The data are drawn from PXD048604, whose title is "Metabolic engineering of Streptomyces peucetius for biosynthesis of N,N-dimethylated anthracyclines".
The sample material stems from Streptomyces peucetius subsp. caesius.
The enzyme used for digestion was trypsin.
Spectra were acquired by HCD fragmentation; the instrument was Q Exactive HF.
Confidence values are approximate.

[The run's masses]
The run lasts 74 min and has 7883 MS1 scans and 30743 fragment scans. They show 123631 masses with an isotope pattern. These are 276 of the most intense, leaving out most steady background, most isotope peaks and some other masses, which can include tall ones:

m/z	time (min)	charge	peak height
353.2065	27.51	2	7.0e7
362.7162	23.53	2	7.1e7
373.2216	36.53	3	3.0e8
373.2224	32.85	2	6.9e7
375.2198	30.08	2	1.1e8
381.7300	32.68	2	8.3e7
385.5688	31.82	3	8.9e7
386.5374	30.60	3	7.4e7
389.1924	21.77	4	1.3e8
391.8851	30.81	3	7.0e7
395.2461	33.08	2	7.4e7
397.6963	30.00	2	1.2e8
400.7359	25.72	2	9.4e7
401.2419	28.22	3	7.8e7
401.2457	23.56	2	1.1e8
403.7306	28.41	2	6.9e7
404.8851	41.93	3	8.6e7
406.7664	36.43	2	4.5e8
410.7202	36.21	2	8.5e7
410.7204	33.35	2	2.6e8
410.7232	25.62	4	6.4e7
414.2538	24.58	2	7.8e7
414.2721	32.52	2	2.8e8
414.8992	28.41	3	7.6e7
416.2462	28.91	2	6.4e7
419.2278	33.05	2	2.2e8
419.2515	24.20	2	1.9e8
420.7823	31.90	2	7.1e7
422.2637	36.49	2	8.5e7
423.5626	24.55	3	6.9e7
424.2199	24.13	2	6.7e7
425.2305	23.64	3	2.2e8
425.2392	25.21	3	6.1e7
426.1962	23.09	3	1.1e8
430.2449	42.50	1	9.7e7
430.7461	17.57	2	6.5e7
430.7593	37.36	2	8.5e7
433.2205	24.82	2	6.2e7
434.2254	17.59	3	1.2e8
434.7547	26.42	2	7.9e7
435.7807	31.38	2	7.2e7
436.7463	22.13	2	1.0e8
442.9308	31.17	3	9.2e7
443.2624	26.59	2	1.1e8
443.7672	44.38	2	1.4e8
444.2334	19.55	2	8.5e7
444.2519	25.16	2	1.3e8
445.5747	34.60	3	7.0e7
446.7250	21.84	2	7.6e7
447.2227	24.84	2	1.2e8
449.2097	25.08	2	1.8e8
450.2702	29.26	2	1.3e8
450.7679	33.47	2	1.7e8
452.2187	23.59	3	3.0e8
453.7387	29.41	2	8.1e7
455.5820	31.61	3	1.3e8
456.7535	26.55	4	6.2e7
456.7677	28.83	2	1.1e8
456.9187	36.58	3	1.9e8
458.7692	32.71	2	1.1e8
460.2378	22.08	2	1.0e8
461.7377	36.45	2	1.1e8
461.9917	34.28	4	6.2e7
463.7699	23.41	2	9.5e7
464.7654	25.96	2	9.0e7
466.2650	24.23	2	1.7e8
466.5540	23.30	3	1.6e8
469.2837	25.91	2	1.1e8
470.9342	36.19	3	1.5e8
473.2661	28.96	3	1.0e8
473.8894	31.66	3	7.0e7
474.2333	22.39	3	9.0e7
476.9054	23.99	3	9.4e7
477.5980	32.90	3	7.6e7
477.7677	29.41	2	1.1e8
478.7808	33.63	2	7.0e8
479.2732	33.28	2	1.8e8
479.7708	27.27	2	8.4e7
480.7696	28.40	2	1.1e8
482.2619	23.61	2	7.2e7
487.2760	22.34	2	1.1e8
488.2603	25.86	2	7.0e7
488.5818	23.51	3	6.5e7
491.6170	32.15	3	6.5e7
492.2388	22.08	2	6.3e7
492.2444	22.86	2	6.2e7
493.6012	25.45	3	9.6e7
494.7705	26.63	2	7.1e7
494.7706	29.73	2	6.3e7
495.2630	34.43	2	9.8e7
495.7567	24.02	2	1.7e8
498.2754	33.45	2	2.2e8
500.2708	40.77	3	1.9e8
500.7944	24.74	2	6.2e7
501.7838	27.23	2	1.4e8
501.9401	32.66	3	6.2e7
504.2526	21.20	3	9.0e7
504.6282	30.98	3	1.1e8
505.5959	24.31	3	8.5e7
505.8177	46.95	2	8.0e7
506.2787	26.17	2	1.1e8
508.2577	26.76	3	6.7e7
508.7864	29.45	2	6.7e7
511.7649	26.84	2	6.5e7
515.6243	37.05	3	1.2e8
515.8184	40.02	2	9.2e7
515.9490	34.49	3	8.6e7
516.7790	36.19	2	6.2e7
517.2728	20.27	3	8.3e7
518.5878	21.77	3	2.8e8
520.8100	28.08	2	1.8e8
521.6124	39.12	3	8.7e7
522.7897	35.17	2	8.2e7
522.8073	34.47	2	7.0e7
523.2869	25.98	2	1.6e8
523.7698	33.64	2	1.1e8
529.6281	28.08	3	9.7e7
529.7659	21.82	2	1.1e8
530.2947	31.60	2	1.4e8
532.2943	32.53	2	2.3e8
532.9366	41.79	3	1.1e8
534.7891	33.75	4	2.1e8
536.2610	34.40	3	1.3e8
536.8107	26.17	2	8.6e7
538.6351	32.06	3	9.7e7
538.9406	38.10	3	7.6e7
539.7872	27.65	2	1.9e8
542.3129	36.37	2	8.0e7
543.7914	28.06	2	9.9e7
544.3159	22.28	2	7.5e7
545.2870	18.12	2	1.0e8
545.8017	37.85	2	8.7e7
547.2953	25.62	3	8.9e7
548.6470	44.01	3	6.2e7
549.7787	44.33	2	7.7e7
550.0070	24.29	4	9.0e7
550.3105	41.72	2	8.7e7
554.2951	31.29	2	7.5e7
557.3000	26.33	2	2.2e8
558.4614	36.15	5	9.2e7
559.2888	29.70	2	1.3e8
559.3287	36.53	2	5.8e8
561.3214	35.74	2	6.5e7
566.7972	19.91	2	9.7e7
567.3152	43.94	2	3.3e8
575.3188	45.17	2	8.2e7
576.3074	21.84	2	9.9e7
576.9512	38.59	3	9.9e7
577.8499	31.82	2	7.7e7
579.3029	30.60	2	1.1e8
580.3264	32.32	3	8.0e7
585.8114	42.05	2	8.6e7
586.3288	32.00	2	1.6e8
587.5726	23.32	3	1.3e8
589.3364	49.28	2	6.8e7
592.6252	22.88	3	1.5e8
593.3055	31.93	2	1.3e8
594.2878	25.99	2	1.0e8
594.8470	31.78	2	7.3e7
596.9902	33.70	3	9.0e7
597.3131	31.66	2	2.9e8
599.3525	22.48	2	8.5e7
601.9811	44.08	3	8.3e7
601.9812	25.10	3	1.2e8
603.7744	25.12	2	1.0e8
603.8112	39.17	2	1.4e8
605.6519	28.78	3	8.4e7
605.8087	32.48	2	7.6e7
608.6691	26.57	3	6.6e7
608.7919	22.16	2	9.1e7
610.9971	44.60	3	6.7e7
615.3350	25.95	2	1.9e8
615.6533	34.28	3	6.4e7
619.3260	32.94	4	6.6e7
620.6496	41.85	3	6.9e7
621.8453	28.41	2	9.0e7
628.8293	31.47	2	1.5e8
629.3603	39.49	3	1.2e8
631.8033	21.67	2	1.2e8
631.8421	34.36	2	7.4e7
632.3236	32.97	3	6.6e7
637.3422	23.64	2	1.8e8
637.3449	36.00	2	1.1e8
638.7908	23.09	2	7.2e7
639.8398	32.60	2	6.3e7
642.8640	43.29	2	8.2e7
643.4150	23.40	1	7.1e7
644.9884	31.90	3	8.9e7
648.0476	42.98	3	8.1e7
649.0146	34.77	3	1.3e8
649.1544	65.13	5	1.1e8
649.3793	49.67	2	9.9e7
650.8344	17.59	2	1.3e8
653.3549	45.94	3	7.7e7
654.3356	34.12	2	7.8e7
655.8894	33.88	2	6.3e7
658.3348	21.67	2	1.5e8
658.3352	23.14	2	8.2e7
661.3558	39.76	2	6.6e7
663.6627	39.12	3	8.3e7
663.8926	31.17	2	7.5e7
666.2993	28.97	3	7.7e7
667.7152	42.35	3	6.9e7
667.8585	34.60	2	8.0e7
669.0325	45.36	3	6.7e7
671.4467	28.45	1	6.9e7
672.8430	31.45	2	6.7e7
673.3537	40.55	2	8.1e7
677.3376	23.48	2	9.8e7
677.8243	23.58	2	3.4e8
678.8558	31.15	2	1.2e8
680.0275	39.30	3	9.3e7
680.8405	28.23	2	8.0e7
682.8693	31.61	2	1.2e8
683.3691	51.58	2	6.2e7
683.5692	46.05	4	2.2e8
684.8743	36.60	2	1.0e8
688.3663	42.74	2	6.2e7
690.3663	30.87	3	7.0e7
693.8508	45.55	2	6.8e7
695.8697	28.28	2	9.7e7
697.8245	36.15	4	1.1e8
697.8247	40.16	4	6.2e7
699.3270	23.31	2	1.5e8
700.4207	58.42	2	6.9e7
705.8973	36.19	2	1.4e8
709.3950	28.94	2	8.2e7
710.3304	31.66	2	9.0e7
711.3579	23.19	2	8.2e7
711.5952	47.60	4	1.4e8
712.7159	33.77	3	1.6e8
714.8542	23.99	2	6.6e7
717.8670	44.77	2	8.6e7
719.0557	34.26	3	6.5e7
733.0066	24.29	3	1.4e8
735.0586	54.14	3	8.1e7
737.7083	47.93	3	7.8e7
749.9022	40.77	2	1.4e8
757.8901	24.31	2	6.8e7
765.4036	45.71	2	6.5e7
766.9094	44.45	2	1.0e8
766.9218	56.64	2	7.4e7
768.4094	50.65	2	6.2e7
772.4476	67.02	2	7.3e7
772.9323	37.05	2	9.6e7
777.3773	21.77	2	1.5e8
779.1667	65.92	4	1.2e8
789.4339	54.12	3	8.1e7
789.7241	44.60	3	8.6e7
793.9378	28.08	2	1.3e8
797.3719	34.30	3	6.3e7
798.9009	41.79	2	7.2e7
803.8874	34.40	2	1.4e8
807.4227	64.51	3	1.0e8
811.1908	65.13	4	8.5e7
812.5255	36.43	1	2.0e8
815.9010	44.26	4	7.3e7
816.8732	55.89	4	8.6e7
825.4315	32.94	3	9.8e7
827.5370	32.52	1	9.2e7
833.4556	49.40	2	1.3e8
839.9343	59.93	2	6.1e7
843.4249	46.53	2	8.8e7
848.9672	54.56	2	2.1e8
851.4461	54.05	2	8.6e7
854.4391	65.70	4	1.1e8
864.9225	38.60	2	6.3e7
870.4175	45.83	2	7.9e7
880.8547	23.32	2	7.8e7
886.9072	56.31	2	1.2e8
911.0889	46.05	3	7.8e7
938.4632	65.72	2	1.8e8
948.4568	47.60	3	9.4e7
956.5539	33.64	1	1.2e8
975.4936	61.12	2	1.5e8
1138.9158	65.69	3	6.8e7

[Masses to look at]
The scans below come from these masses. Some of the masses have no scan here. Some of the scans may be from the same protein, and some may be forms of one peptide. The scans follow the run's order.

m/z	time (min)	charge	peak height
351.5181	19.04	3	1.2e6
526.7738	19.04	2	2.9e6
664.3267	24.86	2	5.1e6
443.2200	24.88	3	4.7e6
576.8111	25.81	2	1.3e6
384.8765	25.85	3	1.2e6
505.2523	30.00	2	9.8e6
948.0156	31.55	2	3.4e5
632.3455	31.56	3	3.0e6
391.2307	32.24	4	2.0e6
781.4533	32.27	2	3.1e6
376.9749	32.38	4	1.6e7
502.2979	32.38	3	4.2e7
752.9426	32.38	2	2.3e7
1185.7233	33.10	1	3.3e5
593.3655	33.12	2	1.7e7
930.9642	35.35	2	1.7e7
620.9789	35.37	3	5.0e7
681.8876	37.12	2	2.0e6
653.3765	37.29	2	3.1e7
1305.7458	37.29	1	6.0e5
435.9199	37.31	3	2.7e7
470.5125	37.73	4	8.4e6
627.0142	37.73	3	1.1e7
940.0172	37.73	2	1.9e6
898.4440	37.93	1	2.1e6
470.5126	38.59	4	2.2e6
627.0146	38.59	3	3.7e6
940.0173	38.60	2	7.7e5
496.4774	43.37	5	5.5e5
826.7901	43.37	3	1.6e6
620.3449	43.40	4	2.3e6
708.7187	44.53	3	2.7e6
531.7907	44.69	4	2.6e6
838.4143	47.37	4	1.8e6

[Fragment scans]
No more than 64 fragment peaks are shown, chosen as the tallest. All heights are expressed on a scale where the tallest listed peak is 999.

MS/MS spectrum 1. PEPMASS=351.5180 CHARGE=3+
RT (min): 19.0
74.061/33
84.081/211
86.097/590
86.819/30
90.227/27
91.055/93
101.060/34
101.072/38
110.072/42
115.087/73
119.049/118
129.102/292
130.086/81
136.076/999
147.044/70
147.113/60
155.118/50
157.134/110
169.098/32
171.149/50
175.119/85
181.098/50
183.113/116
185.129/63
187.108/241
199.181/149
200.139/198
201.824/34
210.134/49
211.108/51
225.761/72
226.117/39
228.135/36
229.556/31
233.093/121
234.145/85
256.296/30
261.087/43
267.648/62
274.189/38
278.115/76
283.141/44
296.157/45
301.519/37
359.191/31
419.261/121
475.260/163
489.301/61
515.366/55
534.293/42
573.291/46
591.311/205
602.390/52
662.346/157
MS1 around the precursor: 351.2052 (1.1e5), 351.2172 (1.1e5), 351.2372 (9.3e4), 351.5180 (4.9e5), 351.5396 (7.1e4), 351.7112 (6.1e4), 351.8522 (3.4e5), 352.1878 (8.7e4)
Suggested sequence: YNLAGN[+0.9840]GKSK
Match confidence: very strong
Source protein: Dihydrolipoyl dehydrogenase (lpdA, A0ABY6I409)
Peak annotations: y1^2 74.061; imm K-NH3 84.081; imm L/I 86.097; y1-H2O 129.102; y1-NH3 130.086; imm Y 136.076; y1 147.113; int. LA-CO 157.134; int. LA 185.129; int. NL-CO 200.139; y4^2 210.134; int. NL 228.135; y2 234.145; b2-NH3 261.087; y5^2 267.648; b2 278.115; y6^2 296.157; y4 419.261; y5 534.293; y6-H2O 573.291; y6 591.311; y7 662.346

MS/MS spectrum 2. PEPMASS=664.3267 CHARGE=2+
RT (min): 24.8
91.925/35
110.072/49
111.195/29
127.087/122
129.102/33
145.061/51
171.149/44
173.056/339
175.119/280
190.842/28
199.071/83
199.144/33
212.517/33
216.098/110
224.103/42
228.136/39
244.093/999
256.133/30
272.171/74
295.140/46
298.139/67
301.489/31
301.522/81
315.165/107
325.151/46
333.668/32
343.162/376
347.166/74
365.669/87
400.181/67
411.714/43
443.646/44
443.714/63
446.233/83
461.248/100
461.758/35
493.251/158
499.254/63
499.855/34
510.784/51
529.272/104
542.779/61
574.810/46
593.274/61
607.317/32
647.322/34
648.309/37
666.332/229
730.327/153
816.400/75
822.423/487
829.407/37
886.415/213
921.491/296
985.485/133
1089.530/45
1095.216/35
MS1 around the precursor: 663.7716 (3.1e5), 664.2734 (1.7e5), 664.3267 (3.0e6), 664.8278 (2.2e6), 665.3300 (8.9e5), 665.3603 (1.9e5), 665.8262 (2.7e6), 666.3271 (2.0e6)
Suggested sequence: DGAVVGVHM[+15.9949]VGDR
Match confidence: very strong
Source protein: Dihydrolipoyl dehydrogenase (lpdA, A0ABY6I409)
Peak annotations: imm H 110.072; a2 145.061; int. VV-CO 171.149; b2 173.056; y1 175.119; int. VV 199.144; a3 216.098; int. GAV 228.136; b3 244.093; a4 315.165; b4-H2O 325.151; y6-CH4SO^2 333.668; b4 343.162; y3 347.166; y6^2 365.669; y8-CH4SO^2 411.714; y8^2 443.714; y4 446.233; y9-CH4SO^2 461.248; y9^2 493.251; b6 499.254; y10-CH4SO^2 510.784; y5-CH4SO 529.272; y10^2 542.779; y5 593.274; y6-CH4SO 666.332; y6 730.327; y8-CH4SO 822.423; y7 829.407; y8 886.415; y9-CH4SO 921.491; y9 985.485; b12-CH4SO 1089.530

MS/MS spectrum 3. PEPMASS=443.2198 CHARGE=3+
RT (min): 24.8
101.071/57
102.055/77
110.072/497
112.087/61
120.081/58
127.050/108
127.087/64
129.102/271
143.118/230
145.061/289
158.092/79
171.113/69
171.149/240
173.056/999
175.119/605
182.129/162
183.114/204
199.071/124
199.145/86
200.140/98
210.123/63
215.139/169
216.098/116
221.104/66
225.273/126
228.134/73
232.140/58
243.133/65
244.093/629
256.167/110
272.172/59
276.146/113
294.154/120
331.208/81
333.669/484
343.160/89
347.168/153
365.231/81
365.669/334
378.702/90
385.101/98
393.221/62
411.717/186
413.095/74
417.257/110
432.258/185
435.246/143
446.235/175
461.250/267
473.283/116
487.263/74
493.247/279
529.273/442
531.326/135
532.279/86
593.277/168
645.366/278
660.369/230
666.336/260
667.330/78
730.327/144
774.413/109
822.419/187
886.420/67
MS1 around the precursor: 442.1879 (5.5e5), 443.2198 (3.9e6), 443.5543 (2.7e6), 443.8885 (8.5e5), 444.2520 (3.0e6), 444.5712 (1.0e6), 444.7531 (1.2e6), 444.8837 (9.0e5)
The same neutral mass as scan 2, in a different charge state and at about the same time. Shared peaks include scan 2's y1, y3, y4, y5, y6, y6^2, y8 and y9^2.
Suggested sequence: DGAVVGVHM[+15.9949]VGDR
Match confidence: very strong
Source protein: Dihydrolipoyl dehydrogenase (lpdA, A0ABY6I409)
Peak annotations: imm H 110.072; imm R-NH3 112.087; int. AV-CO 143.118; a2 145.061; y1-NH3 158.092; int. AV 171.113; int. VV-CO 171.149; b2 173.056; y1 175.119; int. VV 199.145; a3 216.098; int. GAV 228.134; b3 244.093; int. VVG 256.167; int. GVH 294.154; y6-CH4SO^2 333.669; b4 343.160; y3 347.168; y6^2 365.669; int. VGVH 393.221; y4 446.235; y9-CH4SO^2 461.250; y9^2 493.247; y5-CH4SO 529.273; y5 593.277; y6-CH4SO 666.336; y6 730.327; y8-CH4SO 822.419; y8 886.420

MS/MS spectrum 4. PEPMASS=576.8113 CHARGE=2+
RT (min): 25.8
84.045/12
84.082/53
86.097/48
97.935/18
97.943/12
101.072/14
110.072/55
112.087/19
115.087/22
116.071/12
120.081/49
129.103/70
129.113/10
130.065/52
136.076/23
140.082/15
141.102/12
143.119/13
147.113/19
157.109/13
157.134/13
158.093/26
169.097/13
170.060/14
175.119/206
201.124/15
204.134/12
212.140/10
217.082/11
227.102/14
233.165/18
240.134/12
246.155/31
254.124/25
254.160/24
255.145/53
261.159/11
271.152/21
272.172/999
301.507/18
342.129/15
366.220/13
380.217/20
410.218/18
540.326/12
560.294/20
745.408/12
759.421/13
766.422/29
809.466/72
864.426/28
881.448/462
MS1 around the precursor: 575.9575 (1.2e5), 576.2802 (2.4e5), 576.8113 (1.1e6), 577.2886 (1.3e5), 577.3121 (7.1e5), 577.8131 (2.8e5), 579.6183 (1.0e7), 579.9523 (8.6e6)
Suggested sequence: NRVGLPEDPR
Match confidence: very strong
Peak annotations: imm E-H2O 84.045; imm L/I 86.097; imm R-NH3 112.087; imm R 129.113; y1-H2O 157.109; y1-NH3 158.093; y1 175.119; int. PE 227.102; b2-NH3 254.124; y2-H2O 254.160; y2-NH3 255.145; b2 271.152; y2 272.172; int. PED 342.129; b4-NH3 410.218; b5 540.326; b7 766.422; b8-NH3 864.426; b8 881.448

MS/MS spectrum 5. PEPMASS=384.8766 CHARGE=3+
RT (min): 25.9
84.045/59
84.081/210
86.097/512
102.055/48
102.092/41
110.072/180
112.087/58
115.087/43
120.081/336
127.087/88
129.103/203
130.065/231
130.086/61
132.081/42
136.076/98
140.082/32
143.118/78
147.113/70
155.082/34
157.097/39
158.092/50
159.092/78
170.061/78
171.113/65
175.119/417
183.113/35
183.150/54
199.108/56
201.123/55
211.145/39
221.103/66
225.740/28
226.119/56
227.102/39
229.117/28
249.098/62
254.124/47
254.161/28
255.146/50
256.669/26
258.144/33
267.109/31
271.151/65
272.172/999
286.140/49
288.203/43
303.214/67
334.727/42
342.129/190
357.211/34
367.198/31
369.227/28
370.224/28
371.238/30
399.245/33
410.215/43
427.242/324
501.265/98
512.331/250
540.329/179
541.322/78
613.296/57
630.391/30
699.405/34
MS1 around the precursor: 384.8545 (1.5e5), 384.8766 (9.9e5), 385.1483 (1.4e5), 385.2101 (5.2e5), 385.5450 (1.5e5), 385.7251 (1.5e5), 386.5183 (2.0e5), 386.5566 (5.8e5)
The same neutral mass as scan 4, in a different charge state and at about the same time. The peaks in common include that scan's b2, b5, y1 and y2.
Suggested sequence: NRVGLPEDPR
Match confidence: very strong
Peak annotations: imm E-H2O 84.045; imm L/I 86.097; imm E 102.055; imm R-NH3 112.087; int. VG-CO 129.103; int. GL-CO 143.118; int. VG 157.097; y1-NH3 158.092; int. GL 171.113; y1 175.119; int. LP-CO 183.150; int. PE-CO 199.108; int. LP 211.145; int. PE 227.102; b2-NH3 254.124; y2-H2O 254.161; y2-NH3 255.146; b2 271.151; y2 272.172; int. PED 342.129; b3 370.224; a4 399.245; b4-NH3 410.215; b4 427.242; a5 512.331; b5 540.329; y5 613.296

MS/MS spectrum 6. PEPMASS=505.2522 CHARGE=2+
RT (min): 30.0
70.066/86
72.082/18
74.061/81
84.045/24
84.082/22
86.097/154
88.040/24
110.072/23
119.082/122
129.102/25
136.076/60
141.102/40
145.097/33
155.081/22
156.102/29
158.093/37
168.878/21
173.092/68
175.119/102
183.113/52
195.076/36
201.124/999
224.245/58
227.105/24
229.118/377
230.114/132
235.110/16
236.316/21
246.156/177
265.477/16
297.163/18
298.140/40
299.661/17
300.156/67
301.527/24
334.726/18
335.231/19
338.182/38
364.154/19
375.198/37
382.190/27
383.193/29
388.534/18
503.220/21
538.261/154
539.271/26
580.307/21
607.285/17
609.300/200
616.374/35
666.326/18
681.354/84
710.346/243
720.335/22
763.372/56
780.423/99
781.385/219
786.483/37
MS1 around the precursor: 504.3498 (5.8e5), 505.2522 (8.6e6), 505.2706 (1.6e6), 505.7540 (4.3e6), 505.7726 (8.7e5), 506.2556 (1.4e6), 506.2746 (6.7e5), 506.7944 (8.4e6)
Suggested sequence: DLATAYEAR
Match confidence: very strong
Peak annotations: imm T 74.061; imm E-H2O 84.045; imm L/I 86.097; a1 88.040; imm Y 136.076; int. AT-CO 145.097; int. AT-H2O 155.081; y1-NH3 158.093; int. AT 173.092; y1 175.119; a2 201.124; b2 229.118; int. AY 235.110; y2 246.156; b3 300.156; y3 375.198; y7-H2O^2 382.190; b4-H2O 383.193; y4 538.261; y5 609.300; y6 710.346; y7-H2O 763.372; y7 781.385

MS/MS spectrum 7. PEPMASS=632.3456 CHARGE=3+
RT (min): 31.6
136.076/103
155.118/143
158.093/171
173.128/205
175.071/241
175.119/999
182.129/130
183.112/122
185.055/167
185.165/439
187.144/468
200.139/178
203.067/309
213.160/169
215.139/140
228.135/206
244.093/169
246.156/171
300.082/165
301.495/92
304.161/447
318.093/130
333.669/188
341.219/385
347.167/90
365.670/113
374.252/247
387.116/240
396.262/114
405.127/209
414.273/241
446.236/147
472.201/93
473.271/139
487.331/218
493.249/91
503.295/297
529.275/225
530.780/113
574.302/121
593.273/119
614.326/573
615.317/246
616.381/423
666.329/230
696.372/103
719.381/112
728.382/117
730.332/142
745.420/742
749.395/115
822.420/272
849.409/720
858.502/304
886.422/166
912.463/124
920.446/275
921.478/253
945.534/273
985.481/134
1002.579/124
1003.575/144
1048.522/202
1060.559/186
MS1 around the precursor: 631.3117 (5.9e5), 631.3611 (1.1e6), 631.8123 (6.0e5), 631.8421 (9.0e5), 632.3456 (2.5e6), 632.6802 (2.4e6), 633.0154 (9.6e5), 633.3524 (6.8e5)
Compared with scan 2, the neutral mass is about 567.38 Da heavier. Shared peaks include scan 2's y3, y4, y5, y6, y6^2, y8, y9 and y9^2.
Suggested sequence: LVQVKDGAVVGVHM[+15.9949]VGDR
Match confidence: very strong
Source protein: Dihydrolipoyl dehydrogenase (lpdA, A0ABY6I409)
Peak annotations: y1-NH3 158.093; y1 175.119; a2 185.165; b2 213.160; int. GAV 228.135; int. DGA 244.093; y6-CH4SO^2 333.669; b3 341.219; y3 347.167; y6^2 365.670; y4 446.236; y9^2 493.249; y5-CH4SO 529.275; y5 593.273; y6-CH4SO 666.329; y6 730.332; y8-CH4SO 822.420; y8 886.422; y9 985.481

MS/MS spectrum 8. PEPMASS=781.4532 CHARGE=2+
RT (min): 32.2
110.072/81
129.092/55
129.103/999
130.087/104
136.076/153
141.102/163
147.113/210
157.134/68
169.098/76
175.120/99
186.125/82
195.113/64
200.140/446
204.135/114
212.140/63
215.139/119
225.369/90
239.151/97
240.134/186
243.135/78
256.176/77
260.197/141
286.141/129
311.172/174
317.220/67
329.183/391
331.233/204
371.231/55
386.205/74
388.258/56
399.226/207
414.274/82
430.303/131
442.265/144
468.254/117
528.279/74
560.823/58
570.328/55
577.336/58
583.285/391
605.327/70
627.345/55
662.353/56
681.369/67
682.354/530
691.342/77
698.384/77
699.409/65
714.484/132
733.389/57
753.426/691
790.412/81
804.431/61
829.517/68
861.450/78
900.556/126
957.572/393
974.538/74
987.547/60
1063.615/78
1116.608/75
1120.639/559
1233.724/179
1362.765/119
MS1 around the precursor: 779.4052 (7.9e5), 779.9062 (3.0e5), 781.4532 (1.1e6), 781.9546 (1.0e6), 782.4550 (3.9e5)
Suggested sequence: AKEIYGADK[+57.0215]VVALK
Match confidence: moderate
Source protein: Dihydrolipoyl dehydrogenase (lpdA, A0ABY6I409), if the peptide is right
Peak annotations: y1-H2O 129.103; y1-NH3 130.087; imm Y 136.076; y1 147.113; b2 200.140; y2 260.197; b3-H2O 311.172; b3 329.183; y3 331.233; int. KEI 371.231; a4 414.274; y4 430.303; b4 442.265; y10^2 560.823; a5 577.336; b5 605.327; b6 662.353; y6 714.484; b7 733.389; y7 829.517; y8 900.556; y9 957.572; y10 1120.639; y11 1233.724; y12 1362.765

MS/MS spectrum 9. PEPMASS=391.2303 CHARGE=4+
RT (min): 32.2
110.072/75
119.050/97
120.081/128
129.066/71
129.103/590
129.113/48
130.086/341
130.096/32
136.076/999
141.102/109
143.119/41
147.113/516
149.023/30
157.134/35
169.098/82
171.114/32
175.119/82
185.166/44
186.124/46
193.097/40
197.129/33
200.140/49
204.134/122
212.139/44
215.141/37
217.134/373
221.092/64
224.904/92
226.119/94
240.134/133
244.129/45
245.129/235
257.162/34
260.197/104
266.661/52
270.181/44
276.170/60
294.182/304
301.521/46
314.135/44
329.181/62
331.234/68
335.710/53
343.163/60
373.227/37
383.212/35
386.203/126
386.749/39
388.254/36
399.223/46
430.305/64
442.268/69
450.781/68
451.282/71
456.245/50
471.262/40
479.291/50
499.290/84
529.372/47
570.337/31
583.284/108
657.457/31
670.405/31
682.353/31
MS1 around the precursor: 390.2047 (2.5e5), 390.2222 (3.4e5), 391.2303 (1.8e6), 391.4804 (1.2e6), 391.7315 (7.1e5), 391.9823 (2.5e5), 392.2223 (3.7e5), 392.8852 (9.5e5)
Suggested sequence: [+57.0215]-AKEIYGADKVVALK
Match confidence: moderate
Alternatives: AK[+57.0215]EIYGADKVVALK (very weak)
The doubt is over which residue is modified.
Source protein: Dihydrolipoyl dehydrogenase (lpdA, A0ABY6I409)
Peak annotations under the best match: b2-H2O^2 120.081; b1 129.066; y1-H2O 129.103; y1-NH3 130.086; imm Y 136.076; int. VA-CO 143.119; y1 147.113; int. VA 171.114; int. YG-CO 193.097; int. YG 221.092; b2-NH3 240.134; int. DK 244.129; b2 257.162; y2 260.197; int. VVA 270.181; y3 331.234; b3 386.203; y7^2 386.749; y4 430.305; y9-NH3^2 442.268; y9^2 450.781; y9^2 M+1 451.282; b4 499.290; y5 529.372

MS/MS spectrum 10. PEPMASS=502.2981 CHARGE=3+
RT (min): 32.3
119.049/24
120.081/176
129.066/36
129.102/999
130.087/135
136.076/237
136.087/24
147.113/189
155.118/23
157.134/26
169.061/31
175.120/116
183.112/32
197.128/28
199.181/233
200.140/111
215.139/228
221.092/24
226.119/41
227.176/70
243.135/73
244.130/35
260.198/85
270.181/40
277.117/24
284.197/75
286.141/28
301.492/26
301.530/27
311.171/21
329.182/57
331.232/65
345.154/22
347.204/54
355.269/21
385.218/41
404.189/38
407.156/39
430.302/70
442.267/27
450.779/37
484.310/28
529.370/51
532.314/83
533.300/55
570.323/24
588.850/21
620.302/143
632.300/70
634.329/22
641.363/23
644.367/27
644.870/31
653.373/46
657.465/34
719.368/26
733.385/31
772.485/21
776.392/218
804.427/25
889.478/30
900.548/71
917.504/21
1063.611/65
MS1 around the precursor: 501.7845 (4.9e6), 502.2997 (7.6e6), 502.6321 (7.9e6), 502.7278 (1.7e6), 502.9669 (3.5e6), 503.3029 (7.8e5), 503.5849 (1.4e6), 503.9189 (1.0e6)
Suggested sequence: AKEIYGADKVVALK
Match confidence: very strong
Source protein: Dihydrolipoyl dehydrogenase (lpdA, A0ABY6I409)
Peak annotations: y1-H2O 129.102; y1-NH3 130.087; imm Y 136.076; y1 147.113; b2-NH3 183.112; b2 200.140; y2 260.198; int. VVA 270.181; int. VAL 284.197; b3-H2O 311.171; b3 329.182; y3 331.232; int. YGAD 407.156; y4 430.302; b4 442.267; y9^2 450.779; y5 529.370; y10^2 532.314; y11^2 588.850; y12-H2O^2 644.367; y12-NH3^2 644.870; y12^2 653.373; y6 657.465; b7 733.385; y7 772.485; y9 900.548; y10 1063.611

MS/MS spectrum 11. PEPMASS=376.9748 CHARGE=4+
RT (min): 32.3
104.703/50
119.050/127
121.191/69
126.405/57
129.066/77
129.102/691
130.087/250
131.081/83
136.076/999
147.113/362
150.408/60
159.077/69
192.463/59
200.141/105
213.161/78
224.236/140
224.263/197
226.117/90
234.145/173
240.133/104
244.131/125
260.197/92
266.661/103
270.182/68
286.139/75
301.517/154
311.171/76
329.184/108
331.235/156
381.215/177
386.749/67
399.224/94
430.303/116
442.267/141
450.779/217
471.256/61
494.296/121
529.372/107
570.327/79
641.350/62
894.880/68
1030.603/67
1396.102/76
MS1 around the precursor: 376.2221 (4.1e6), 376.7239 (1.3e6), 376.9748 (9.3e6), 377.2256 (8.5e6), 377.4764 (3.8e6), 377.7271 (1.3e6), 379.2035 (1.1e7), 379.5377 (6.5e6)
The same neutral mass as scan 10, at another charge and at about the same time. Shared peaks include that scan's b3, b4, y1, y2, y3, y4, y5 and y9^2.
Suggested sequence: AKEIYGADKVVALK
Match confidence: very strong
Source protein: Dihydrolipoyl dehydrogenase (lpdA, A0ABY6I409)
Peak annotations: int. GA 129.066; y1-H2O 129.102; y1-NH3 130.087; imm Y 136.076; y1 147.113; b2 200.141; int. DK 244.131; y2 260.197; int. VVA 270.182; b3-H2O 311.171; b3 329.184; y3 331.235; y7^2 386.749; y4 430.303; b4 442.267; y9^2 450.779; y5 529.372

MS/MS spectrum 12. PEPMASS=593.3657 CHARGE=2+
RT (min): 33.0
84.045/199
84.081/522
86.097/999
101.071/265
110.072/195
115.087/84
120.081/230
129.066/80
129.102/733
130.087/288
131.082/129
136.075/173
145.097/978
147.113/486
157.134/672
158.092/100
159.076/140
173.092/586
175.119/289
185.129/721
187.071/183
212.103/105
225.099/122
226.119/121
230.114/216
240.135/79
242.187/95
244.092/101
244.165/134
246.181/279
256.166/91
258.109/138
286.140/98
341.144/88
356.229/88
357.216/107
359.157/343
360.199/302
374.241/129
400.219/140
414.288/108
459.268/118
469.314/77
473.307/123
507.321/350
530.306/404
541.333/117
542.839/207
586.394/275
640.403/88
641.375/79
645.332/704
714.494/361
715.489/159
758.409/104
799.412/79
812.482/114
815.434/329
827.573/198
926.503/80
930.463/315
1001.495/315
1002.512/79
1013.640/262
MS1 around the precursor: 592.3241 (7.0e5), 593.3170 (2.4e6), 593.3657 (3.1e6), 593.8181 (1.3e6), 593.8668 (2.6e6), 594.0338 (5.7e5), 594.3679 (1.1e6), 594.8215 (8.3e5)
Suggested sequence: TAGEIKLVQVK
Match confidence: very strong
Source protein: Dihydrolipoyl dehydrogenase (lpdA, A0ABY6I409)
Peak annotations: imm E-H2O 84.045; imm K-NH3 84.081; imm L/I 86.097; imm Q 101.071; int. AG 129.066; y1-H2O 129.102; y1-NH3 130.087; a2 145.097; y1 147.113; int. GE-CO 159.076; b2 173.092; int. GE 187.071; b3-H2O 212.103; b3 230.114; int. IK 242.187; y2 246.181; int. AGE 258.109; b4-H2O 341.144; y3-H2O 356.229; b7^2 357.216; b4 359.157; y3 374.241; y7^2 414.288; int. KLVQ 469.314; y4 473.307; y9^2 507.321; y10^2 542.839; y5 586.394; y6 714.494; b8 812.482; y7 827.573; y9 1013.640
Likely interfering peptide: LAADGIDAVGAGR (2+), giving y1 175.119; b2 185.129; b3 256.166; y4 360.199; y5 459.268; y6 530.306; y7 645.332; y9 815.434; y10 930.463

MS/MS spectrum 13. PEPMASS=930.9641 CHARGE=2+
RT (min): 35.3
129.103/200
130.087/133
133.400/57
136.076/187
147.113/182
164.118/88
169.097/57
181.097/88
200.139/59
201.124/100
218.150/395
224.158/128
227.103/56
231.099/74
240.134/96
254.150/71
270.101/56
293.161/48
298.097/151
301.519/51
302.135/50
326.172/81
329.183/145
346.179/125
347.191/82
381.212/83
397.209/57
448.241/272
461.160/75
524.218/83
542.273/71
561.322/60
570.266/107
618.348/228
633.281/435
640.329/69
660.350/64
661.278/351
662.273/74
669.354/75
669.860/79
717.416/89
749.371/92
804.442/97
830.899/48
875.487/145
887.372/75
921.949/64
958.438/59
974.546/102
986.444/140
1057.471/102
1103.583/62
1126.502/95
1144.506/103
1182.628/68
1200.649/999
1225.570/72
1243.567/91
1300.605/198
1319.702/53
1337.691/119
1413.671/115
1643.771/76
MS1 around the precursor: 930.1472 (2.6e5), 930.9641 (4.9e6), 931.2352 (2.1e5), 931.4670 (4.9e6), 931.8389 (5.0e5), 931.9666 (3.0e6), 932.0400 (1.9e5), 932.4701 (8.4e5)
Suggested sequence: VTYC[+57.0215]HPEVASVGITEAK
Match confidence: very strong
Source protein: Dihydrolipoyl dehydrogenase (lpdA, A0ABY6I409)
Peak annotations: y1-H2O 129.103; y1-NH3 130.087; imm Y 136.076; y1 147.113; y2-H2O 200.139; b2 201.124; y2 218.150; int. PE 227.103; int. TE 231.099; int. C[+57.0215]H-CO 270.101; int. C[+57.0215]H 298.097; int. TEA 302.135; int. PEV 326.172; y3-H2O 329.183; b3-H2O 346.179; y3 347.191; int. PEVA 397.209; y4 448.241; int. YC[+57.0215]H 461.160; b4 524.218; y5 561.322; y6 618.348; a5 633.281; y13-H2O^2 660.350; b5 661.278; y13^2 669.354; y13^2 M+1 669.860; y7 717.416; y14^2 749.371; y8 804.442; y15^2 830.899; y9 875.487; b7 887.372; precursor-H2O^2 921.949; a8 958.438; y10 974.546; b8 986.444; b9 1057.471; y11 1103.583; b10-H2O 1126.502; b10 1144.506; y12-H2O 1182.628; y12 1200.649; b11-H2O 1225.570; b11 1243.567; b12 1300.605; y13-H2O 1319.702; y13 1337.691; b13 1413.671; b15 1643.771

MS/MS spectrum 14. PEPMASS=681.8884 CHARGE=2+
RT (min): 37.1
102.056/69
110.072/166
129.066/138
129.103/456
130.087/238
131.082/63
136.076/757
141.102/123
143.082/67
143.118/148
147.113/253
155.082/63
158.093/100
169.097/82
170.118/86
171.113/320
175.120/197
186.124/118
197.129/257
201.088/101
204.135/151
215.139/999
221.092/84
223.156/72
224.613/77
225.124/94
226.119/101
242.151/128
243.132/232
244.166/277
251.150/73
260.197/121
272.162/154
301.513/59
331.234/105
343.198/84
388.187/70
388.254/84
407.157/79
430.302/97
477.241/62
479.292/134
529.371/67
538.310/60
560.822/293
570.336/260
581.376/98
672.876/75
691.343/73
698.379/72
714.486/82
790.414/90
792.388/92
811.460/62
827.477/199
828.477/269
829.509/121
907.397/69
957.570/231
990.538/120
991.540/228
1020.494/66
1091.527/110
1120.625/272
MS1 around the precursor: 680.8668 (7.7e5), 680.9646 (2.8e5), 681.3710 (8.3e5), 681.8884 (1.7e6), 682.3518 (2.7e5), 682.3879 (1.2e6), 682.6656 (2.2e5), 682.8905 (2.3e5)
Against scan 11, the neutral mass is about 142.11 Da lighter. Shared peaks include that scan's y1, y2, y3, y4 and y5.
Suggested sequence: EIYGADK[+57.0215]VVALK
Match confidence: moderate
Source protein: Dihydrolipoyl dehydrogenase (lpdA, A0ABY6I409), if the peptide is right
Peak annotations: a1 102.056; int. GA 129.066; y1-H2O 129.103; y1-NH3 130.087; imm Y 136.076; int. VA-CO 143.118; y1 147.113; int. VA 171.113; a2 215.139; int. YG 221.092; b2-H2O 225.124; b2 243.132; y2 260.197; y3 331.234; b3-H2O 388.187; int. YGAD 407.157; y4 430.302; y9^2 479.292; y5 529.371; y10^2 560.822; precursor-H2O^2 672.876; y6 714.486; y7 829.509; y9 957.570; y10 1120.625

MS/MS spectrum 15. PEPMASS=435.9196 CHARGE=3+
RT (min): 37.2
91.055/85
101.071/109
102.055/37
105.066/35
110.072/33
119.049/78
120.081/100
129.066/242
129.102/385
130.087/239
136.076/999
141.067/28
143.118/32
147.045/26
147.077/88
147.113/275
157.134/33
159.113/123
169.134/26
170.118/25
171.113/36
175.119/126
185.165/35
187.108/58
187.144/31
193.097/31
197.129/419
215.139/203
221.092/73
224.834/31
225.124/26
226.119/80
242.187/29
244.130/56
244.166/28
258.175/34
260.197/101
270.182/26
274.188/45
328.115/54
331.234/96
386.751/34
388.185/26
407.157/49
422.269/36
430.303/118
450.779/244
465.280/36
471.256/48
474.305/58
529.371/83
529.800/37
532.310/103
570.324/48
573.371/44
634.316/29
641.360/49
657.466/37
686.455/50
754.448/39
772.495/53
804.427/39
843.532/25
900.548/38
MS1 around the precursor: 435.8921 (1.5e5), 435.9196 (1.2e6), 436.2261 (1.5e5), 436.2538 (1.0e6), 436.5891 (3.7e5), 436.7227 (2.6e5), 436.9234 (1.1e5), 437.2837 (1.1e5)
Relative to scan 11, the neutral mass is about 199.13 Da lighter. The peaks in common include scan 11's y1, y2, y3, y4, y5, y7^2 and y9^2.
Suggested sequence: EIYGADKVVALK
Match confidence: very strong
Source protein: Dihydrolipoyl dehydrogenase (lpdA, A0ABY6I409)
Peak annotations: int. GA-CO 101.071; a1 102.055; int. GA 129.066; y1-H2O 129.102; y1-NH3 130.087; imm Y 136.076; int. VA-CO 143.118; y1 147.113; int. VA 171.113; int. YG-CO 193.097; a2 215.139; int. YG 221.092; b2-H2O 225.124; y2-H2O 242.187; int. DK 244.130; y2 260.197; int. VVA 270.182; y3 331.234; y7^2 386.751; b3-H2O 388.185; int. YGAD 407.157; y8^2 422.269; y4 430.303; y9^2 450.779; y5 529.371; y10^2 532.310; y6 657.466; y7 772.495; y8 843.532; y9 900.548

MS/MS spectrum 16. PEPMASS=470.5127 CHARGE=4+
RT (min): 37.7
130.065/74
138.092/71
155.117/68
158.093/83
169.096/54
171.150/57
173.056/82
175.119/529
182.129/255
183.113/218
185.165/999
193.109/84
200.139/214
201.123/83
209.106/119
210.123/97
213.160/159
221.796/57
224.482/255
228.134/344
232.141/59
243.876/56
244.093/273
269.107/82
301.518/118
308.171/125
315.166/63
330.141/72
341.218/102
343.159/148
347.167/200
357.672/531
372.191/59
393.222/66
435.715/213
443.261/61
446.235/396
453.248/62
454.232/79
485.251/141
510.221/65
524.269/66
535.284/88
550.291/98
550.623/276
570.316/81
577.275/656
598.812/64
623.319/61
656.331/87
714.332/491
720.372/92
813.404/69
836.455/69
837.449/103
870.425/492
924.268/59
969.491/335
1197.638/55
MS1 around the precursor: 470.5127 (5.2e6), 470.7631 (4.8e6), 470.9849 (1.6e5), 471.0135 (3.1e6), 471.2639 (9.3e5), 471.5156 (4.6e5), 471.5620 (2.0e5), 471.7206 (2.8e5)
Against scan 7, this peptide measures about 15.99 Da lighter. Recurring here: scan 7's b2, b3, y1, y3 and y4. Moved by the same mass, divided by the ion's charge: that scan's y5 to 577.275, y6 to 714.332, y6^2 to 357.672, y8 to 870.425, y9 to 969.491.
Suggested sequence: LVQVKDGAVVGVHMVGDR
Match confidence: very strong
Source protein: Dihydrolipoyl dehydrogenase (lpdA, A0ABY6I409)
Peak annotations: y1-NH3 158.093; int. DG 173.056; y1 175.119; a2 185.165; int. VQ-CO 200.139; b2 213.160; int. VQ 228.134; int. DGA 244.093; int. HM 269.107; y3-NH3 330.141; b3 341.218; int. DGAV 343.159; y3 347.167; y6^2 357.672; int. VGVH 393.222; y8^2 435.715; y4 446.235; y9^2 485.251; y5 577.275; y12^2 598.812; y13^2 656.331; y6 714.332; y14^2 720.372; y7 813.404; y8 870.425; y9 969.491

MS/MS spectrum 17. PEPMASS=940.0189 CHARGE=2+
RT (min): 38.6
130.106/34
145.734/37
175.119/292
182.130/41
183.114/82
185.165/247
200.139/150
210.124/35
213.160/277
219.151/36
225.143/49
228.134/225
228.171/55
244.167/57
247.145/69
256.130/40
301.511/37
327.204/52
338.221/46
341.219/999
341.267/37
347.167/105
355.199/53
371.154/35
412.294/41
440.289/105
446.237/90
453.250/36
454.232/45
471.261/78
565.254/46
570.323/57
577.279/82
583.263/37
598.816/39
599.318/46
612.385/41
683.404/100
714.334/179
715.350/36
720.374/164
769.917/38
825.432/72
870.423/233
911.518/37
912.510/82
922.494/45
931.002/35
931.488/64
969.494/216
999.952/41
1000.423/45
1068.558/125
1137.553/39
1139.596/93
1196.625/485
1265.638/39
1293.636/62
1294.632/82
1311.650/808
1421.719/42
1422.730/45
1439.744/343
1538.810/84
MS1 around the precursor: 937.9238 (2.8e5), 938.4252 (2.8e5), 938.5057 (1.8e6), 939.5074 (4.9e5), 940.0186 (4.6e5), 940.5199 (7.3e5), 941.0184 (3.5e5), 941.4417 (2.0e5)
Same neutral mass as scan 16, in a different charge state. The peaks in common include that scan's y3, y4, y5, y6, y8, y9, y12^2 and y14^2.
Suggested sequence: LVQVKDGAVVGVHMVGDR
Match confidence: very strong
Source protein: Dihydrolipoyl dehydrogenase (lpdA, A0ABY6I409)
Peak annotations: y1 175.119; a2 185.165; int. VQ-CO 200.139; b2 213.160; int. VQ 228.134; int. VK 228.171; int. VQV 327.204; b3 341.219; y3 347.167; a4 412.294; b4 440.289; y4 446.237; y5 577.279; y12^2 598.816; y12^2 M+1 599.318; b6 683.404; y6 714.334; y14^2 720.374; y15^2 769.917; y16-NH3^2 825.432; y8 870.423; precursor-H2O^2 931.002; precursor-NH3^2 931.488; y9 969.494; y10 1068.558; y11 1139.596; y12 1196.625; y13-H2O 1293.636; y13-NH3 1294.632; y13 1311.650; y14-H2O 1421.719; y14-NH3 1422.730; y14 1439.744; y15 1538.810

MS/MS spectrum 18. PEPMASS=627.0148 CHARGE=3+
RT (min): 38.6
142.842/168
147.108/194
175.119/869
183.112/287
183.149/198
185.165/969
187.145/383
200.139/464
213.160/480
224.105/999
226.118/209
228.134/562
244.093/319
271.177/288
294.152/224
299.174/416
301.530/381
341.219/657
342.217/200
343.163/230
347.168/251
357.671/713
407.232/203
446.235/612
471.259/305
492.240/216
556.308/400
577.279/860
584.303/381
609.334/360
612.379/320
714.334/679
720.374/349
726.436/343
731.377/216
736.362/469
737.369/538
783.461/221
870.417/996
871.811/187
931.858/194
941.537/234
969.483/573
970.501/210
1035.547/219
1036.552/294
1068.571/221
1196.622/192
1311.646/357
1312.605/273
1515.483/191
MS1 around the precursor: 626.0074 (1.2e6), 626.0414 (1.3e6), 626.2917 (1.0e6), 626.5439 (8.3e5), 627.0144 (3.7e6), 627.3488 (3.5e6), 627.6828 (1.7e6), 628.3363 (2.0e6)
The same neutral mass as scan 17, in a different charge state and at about the same time. Recurring here: that scan's y5, y6, y8, y9, y10, y12, y13 and y14^2.
Suggested sequence: LVQVKDGAVVGVHMVGDR
Match confidence: very strong
Source protein: Dihydrolipoyl dehydrogenase (lpdA, A0ABY6I409)
Peak annotations: y1 175.119; a2 185.165; int. VQ-CO 200.139; b2 213.160; int. VQ 228.134; int. DGA 244.093; b3 341.219; int. DGAV 343.163; y3 347.168; y6^2 357.671; y4 446.235; int. QVKD 471.259; y5 577.279; y6 714.334; y14^2 720.374; y8 870.417; y9 969.483; y10 1068.571; y12 1196.622; y13 1311.646

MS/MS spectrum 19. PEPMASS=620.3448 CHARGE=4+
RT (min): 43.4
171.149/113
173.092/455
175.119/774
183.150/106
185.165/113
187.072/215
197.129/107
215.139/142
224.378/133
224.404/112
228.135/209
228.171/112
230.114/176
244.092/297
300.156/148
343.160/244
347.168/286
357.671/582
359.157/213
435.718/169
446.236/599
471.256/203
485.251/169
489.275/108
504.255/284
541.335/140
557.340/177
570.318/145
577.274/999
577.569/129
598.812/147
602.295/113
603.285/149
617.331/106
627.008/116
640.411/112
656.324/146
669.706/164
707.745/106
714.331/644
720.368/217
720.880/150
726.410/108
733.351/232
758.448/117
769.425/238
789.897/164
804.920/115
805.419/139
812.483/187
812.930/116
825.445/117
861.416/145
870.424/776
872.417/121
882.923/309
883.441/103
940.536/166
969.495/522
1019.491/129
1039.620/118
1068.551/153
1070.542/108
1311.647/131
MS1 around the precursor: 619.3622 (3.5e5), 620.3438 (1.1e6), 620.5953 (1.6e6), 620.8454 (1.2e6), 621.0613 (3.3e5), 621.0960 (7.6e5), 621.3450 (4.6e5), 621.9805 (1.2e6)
Relative to scan 17, the neutral mass is about 599.33 Da heavier. Shared peaks include that scan's y5, y6, y8, y9, y10, y12^2, y13 and y14^2. Shifted by that mass: that scan's b2 to 812.483 (b8 here), b3 to 940.536 (b9 here), b4 to 1039.620 (b10 here).
Suggested sequence: TAGEIKLVQVKDGAVVGVHMVGDR
Match confidence: very strong
Source protein: Dihydrolipoyl dehydrogenase (lpdA, A0ABY6I409)
Peak annotations: b2 173.092; y1 175.119; int. GE 187.072; int. VQ 228.135; int. VK 228.171; b3 230.114; int. DGA 244.092; int. GEI 300.156; int. DGAV 343.160; y3 347.168; y6^2 357.671; b4 359.157; y8^2 435.718; y4 446.236; int. QVKD 471.256; y9^2 485.251; y5 577.274; y12^2 598.812; y18^3 627.008; y13^2 656.324; y19^3 669.706; y6 714.331; y14^2 720.368; y22^3 769.425; b8 812.483; y8 870.424; b9 940.536; y9 969.495; b10 1039.620; y10 1068.551; y13 1311.647

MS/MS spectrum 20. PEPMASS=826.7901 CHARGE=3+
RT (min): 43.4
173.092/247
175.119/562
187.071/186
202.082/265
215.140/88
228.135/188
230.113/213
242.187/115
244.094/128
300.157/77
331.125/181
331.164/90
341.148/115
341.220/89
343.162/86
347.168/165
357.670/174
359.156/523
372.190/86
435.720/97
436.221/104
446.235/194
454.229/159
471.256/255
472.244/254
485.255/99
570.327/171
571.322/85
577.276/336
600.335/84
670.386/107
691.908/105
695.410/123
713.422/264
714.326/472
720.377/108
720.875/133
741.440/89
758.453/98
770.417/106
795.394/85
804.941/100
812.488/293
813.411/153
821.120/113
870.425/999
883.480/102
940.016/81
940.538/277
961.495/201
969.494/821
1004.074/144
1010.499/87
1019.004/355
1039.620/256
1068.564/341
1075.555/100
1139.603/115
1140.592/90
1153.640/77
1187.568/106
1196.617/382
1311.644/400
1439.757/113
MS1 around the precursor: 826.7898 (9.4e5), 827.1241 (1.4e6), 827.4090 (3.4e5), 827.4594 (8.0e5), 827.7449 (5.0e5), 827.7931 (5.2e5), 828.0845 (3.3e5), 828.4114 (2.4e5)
The same neutral mass as scan 19, in a different charge state and at about the same time. The peaks in common include scan 19's y6^2, y8, y8^2, y9, y9^2, y10, y13 and y14^2.
Suggested sequence: TAGEIKLVQVKDGAVVGVHMVGDR
Match confidence: very strong
Source protein: Dihydrolipoyl dehydrogenase (lpdA, A0ABY6I409)
Peak annotations: b2 173.092; y1 175.119; int. GE 187.071; int. VQ 228.135; b3 230.113; int. IK 242.187; int. DGA 244.094; int. GEI 300.157; a4 331.164; b4-H2O 341.148; int. LVQ 341.220; int. DGAV 343.162; y3 347.168; y6^2 357.670; b4 359.156; int. KDGA 372.190; y8^2 435.720; y8^2 M+1 436.221; y4 446.235; b5-H2O 454.229; int. QVKD 471.256; b5 472.244; y9^2 485.255; y5 577.276; b6 600.335; b13^2 670.386; b7-H2O 695.410; b7 713.422; y6 714.326; y14^2 720.377; y14^2 M+1 720.875; y7-H2O 795.394; b8 812.488; y7 813.411; precursor-NH3^3 821.120; y8 870.425; y17^2 883.480; y18^2 940.016; b9 940.538; y9 969.494; y19^2 1004.074; b10 1039.620; y10 1068.564; y11 1139.603; y22^2 1153.640; y12 1196.617; y13 1311.644; y14 1439.757

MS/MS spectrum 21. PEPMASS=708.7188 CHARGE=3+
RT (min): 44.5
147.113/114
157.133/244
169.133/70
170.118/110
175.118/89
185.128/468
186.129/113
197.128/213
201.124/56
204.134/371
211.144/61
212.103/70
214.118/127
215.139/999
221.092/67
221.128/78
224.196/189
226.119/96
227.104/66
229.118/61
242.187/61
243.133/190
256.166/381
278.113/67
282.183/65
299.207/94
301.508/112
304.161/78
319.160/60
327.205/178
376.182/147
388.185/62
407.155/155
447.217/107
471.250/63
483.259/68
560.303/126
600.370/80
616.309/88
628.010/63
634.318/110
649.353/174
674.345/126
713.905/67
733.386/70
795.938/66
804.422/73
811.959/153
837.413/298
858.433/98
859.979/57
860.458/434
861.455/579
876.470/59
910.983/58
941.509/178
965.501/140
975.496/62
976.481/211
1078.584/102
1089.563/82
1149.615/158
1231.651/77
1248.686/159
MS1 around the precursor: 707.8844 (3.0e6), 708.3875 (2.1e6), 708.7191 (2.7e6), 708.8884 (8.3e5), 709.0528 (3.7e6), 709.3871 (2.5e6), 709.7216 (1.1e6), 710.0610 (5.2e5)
Relative to scan 15, the neutral mass is about 818.40 Da heavier. Shared peaks include that scan's y1. Moved by the same mass, divided by the ion's charge: scan 15's y2 to 1078.584 (y10 here), y3 to 1149.615 (y11 here), y4 to 1248.686 (y12 here), y7^2 to 795.938 (y15^2 here), y9^2 to 859.979 (y17^2 here).
Suggested sequence: EIYGADKVVALKYNLAGN[+0.9840]GK
Match confidence: very strong
Source protein: Dihydrolipoyl dehydrogenase (lpdA, A0ABY6I409)
Peak annotations: y1 147.113; y2 204.134; a2 215.139; b2 243.133; y3 319.160; y4 376.182; b3-H2O 388.185; int. YGAD 407.155; y5 447.217; y9^2 483.259; y6 560.303; y18^3 628.010; y7 674.345; y15^2 795.938; y8 837.413; b8-H2O 858.433; y17^2 859.979; y18^2 941.509; y9 965.501; b9 975.496; y10 1078.584; y11 1149.615; y12-NH3 1231.651; y12 1248.686

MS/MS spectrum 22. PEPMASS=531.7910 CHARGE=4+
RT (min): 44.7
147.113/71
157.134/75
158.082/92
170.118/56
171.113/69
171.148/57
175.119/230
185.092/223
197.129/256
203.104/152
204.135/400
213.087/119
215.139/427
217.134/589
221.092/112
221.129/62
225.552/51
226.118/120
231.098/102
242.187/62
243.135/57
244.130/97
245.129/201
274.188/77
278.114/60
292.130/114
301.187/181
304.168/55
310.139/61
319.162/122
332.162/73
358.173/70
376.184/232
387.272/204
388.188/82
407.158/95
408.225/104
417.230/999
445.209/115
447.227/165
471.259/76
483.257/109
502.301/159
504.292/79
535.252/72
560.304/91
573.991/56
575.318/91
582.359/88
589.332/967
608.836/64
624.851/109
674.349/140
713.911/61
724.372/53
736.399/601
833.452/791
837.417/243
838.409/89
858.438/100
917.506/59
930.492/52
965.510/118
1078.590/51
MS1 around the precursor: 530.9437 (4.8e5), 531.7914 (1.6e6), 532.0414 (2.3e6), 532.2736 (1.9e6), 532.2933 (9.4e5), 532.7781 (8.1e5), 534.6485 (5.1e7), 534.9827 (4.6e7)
Same neutral mass as scan 21, at another charge and at about the same time. Recurring here: that scan's y3, y4, y6, y7, y8, y9, y9^2 and y10.
Suggested sequence: EIYGADKVVALKYNLAGN[+0.9840]GK
Match confidence: very strong
Source protein: Dihydrolipoyl dehydrogenase (lpdA, A0ABY6I409)
Peak annotations: y1 147.113; y2 204.135; a2 215.139; b2 243.135; int. YGA 292.130; y3 319.162; y4-H2O 358.173; y4 376.184; b3-H2O 388.188; int. YGAD 407.158; b4-H2O 445.209; y18^4 471.259; y9^2 483.257; y6 560.304; y11^2 575.318; y12^2 624.851; y7 674.349; y8 837.417; b8-H2O 858.438; y9 965.510; y10 1078.590

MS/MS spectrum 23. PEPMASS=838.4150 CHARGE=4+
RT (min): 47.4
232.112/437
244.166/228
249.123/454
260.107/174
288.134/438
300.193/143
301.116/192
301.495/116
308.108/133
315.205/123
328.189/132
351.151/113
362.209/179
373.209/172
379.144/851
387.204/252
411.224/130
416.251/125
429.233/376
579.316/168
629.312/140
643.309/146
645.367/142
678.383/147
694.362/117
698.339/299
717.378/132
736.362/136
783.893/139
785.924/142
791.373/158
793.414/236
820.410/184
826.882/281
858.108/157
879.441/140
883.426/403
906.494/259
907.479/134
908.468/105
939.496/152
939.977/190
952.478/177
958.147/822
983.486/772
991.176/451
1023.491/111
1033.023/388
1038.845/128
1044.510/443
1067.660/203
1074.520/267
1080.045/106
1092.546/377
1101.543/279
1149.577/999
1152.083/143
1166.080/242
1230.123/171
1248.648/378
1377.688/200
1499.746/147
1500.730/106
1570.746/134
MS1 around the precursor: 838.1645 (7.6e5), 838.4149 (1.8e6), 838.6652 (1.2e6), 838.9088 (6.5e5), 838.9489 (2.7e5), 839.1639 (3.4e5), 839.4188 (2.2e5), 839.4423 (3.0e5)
Suggested sequence: AFC[+57.0215]VGQDLKEHVSLLAADRESGSGQTMSTVR with an M+1 precursor
Match confidence: very strong
Peak annotations: int. C[+57.0215]V-CO 232.112; int. C[+57.0215]V 260.107; int. VSL 300.193; int. GQD 301.116; int. FC[+57.0215] 308.108; a3 351.151; b3 379.144; b11^2 643.309; y6 694.362; y13^2 698.339; b13^2 736.362; b14-H2O^2 783.893; y15^2 791.373; y23^3 820.410; y16^2 826.882; y24^3 858.108; y8 879.441; y17^2 883.426; y18^2 939.977; y27^3 958.147; y19^2 983.486; y28^3 991.176; y10 1023.491; y20^2 1033.023; y29^3 1044.510; y21-H2O^2 1092.546; y21^2 1101.543; y22^2 1166.080; y23^2 1230.123

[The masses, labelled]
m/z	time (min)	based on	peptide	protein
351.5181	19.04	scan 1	YNLAGN[+0.9840]GKSK	lpdA
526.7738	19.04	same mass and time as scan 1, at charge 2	YNLAGN[+0.9840]GKSK	lpdA
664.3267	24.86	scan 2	DGAVVGVHM[+15.9949]VGDR	lpdA
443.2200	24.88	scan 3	DGAVVGVHM[+15.9949]VGDR	lpdA
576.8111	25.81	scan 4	NRVGLPEDPR	-
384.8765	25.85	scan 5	NRVGLPEDPR	-
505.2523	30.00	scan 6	DLATAYEAR	-
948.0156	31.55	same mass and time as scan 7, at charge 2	LVQVKDGAVVGVHM[+15.9949]VGDR	lpdA
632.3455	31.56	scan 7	LVQVKDGAVVGVHM[+15.9949]VGDR	lpdA
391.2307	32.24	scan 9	[+57.0215]-AKEIYGADKVVALK (site uncertain)	lpdA
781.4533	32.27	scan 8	AKEIYGADK[+57.0215]VVALK (uncertain)	lpdA, if the peptide is right
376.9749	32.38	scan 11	AKEIYGADKVVALK	lpdA
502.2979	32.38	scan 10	AKEIYGADKVVALK	lpdA
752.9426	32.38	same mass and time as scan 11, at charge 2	AKEIYGADKVVALK	lpdA
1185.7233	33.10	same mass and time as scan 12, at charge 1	TAGEIKLVQVK	lpdA
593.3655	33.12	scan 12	TAGEIKLVQVK	lpdA
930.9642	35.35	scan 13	VTYC[+57.0215]HPEVASVGITEAK	lpdA
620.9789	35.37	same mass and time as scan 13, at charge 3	VTYC[+57.0215]HPEVASVGITEAK	lpdA
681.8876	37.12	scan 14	EIYGADK[+57.0215]VVALK (uncertain)	lpdA, if the peptide is right
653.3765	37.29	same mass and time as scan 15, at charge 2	EIYGADKVVALK	lpdA
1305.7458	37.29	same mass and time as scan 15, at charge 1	EIYGADKVVALK	lpdA
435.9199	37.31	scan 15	EIYGADKVVALK	lpdA
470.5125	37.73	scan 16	LVQVKDGAVVGVHMVGDR	lpdA
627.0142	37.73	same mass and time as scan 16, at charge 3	LVQVKDGAVVGVHMVGDR	lpdA
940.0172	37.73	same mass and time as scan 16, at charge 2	LVQVKDGAVVGVHMVGDR	lpdA
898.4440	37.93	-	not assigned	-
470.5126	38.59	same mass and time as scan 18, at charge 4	LVQVKDGAVVGVHMVGDR	lpdA
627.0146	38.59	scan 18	LVQVKDGAVVGVHMVGDR	lpdA
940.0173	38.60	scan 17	LVQVKDGAVVGVHMVGDR	lpdA
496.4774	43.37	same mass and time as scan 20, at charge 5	TAGEIKLVQVKDGAVVGVHMVGDR	lpdA
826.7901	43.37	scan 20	TAGEIKLVQVKDGAVVGVHMVGDR	lpdA
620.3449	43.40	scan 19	TAGEIKLVQVKDGAVVGVHMVGDR	lpdA
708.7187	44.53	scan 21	EIYGADKVVALKYNLAGN[+0.9840]GK	lpdA
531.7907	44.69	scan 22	EIYGADKVVALKYNLAGN[+0.9840]GK	lpdA
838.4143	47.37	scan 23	AFC[+57.0215]VGQDLKEHVSLLAADRESGSGQTMSTVR with an M+1 precursor	-

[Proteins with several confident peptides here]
- Scans 1, 2, 3, 7, 9, 10, 11, 12, 13, 15, 16, 17, 18, 19, 20, 21 and 22: 9 peptides of Dihydrolipoyl dehydrogenase (lpdA, A0ABY6I409). These scans cover residues 344-384 and 388-411 of its 462 residues. Scans 8 and 14 may belong here too.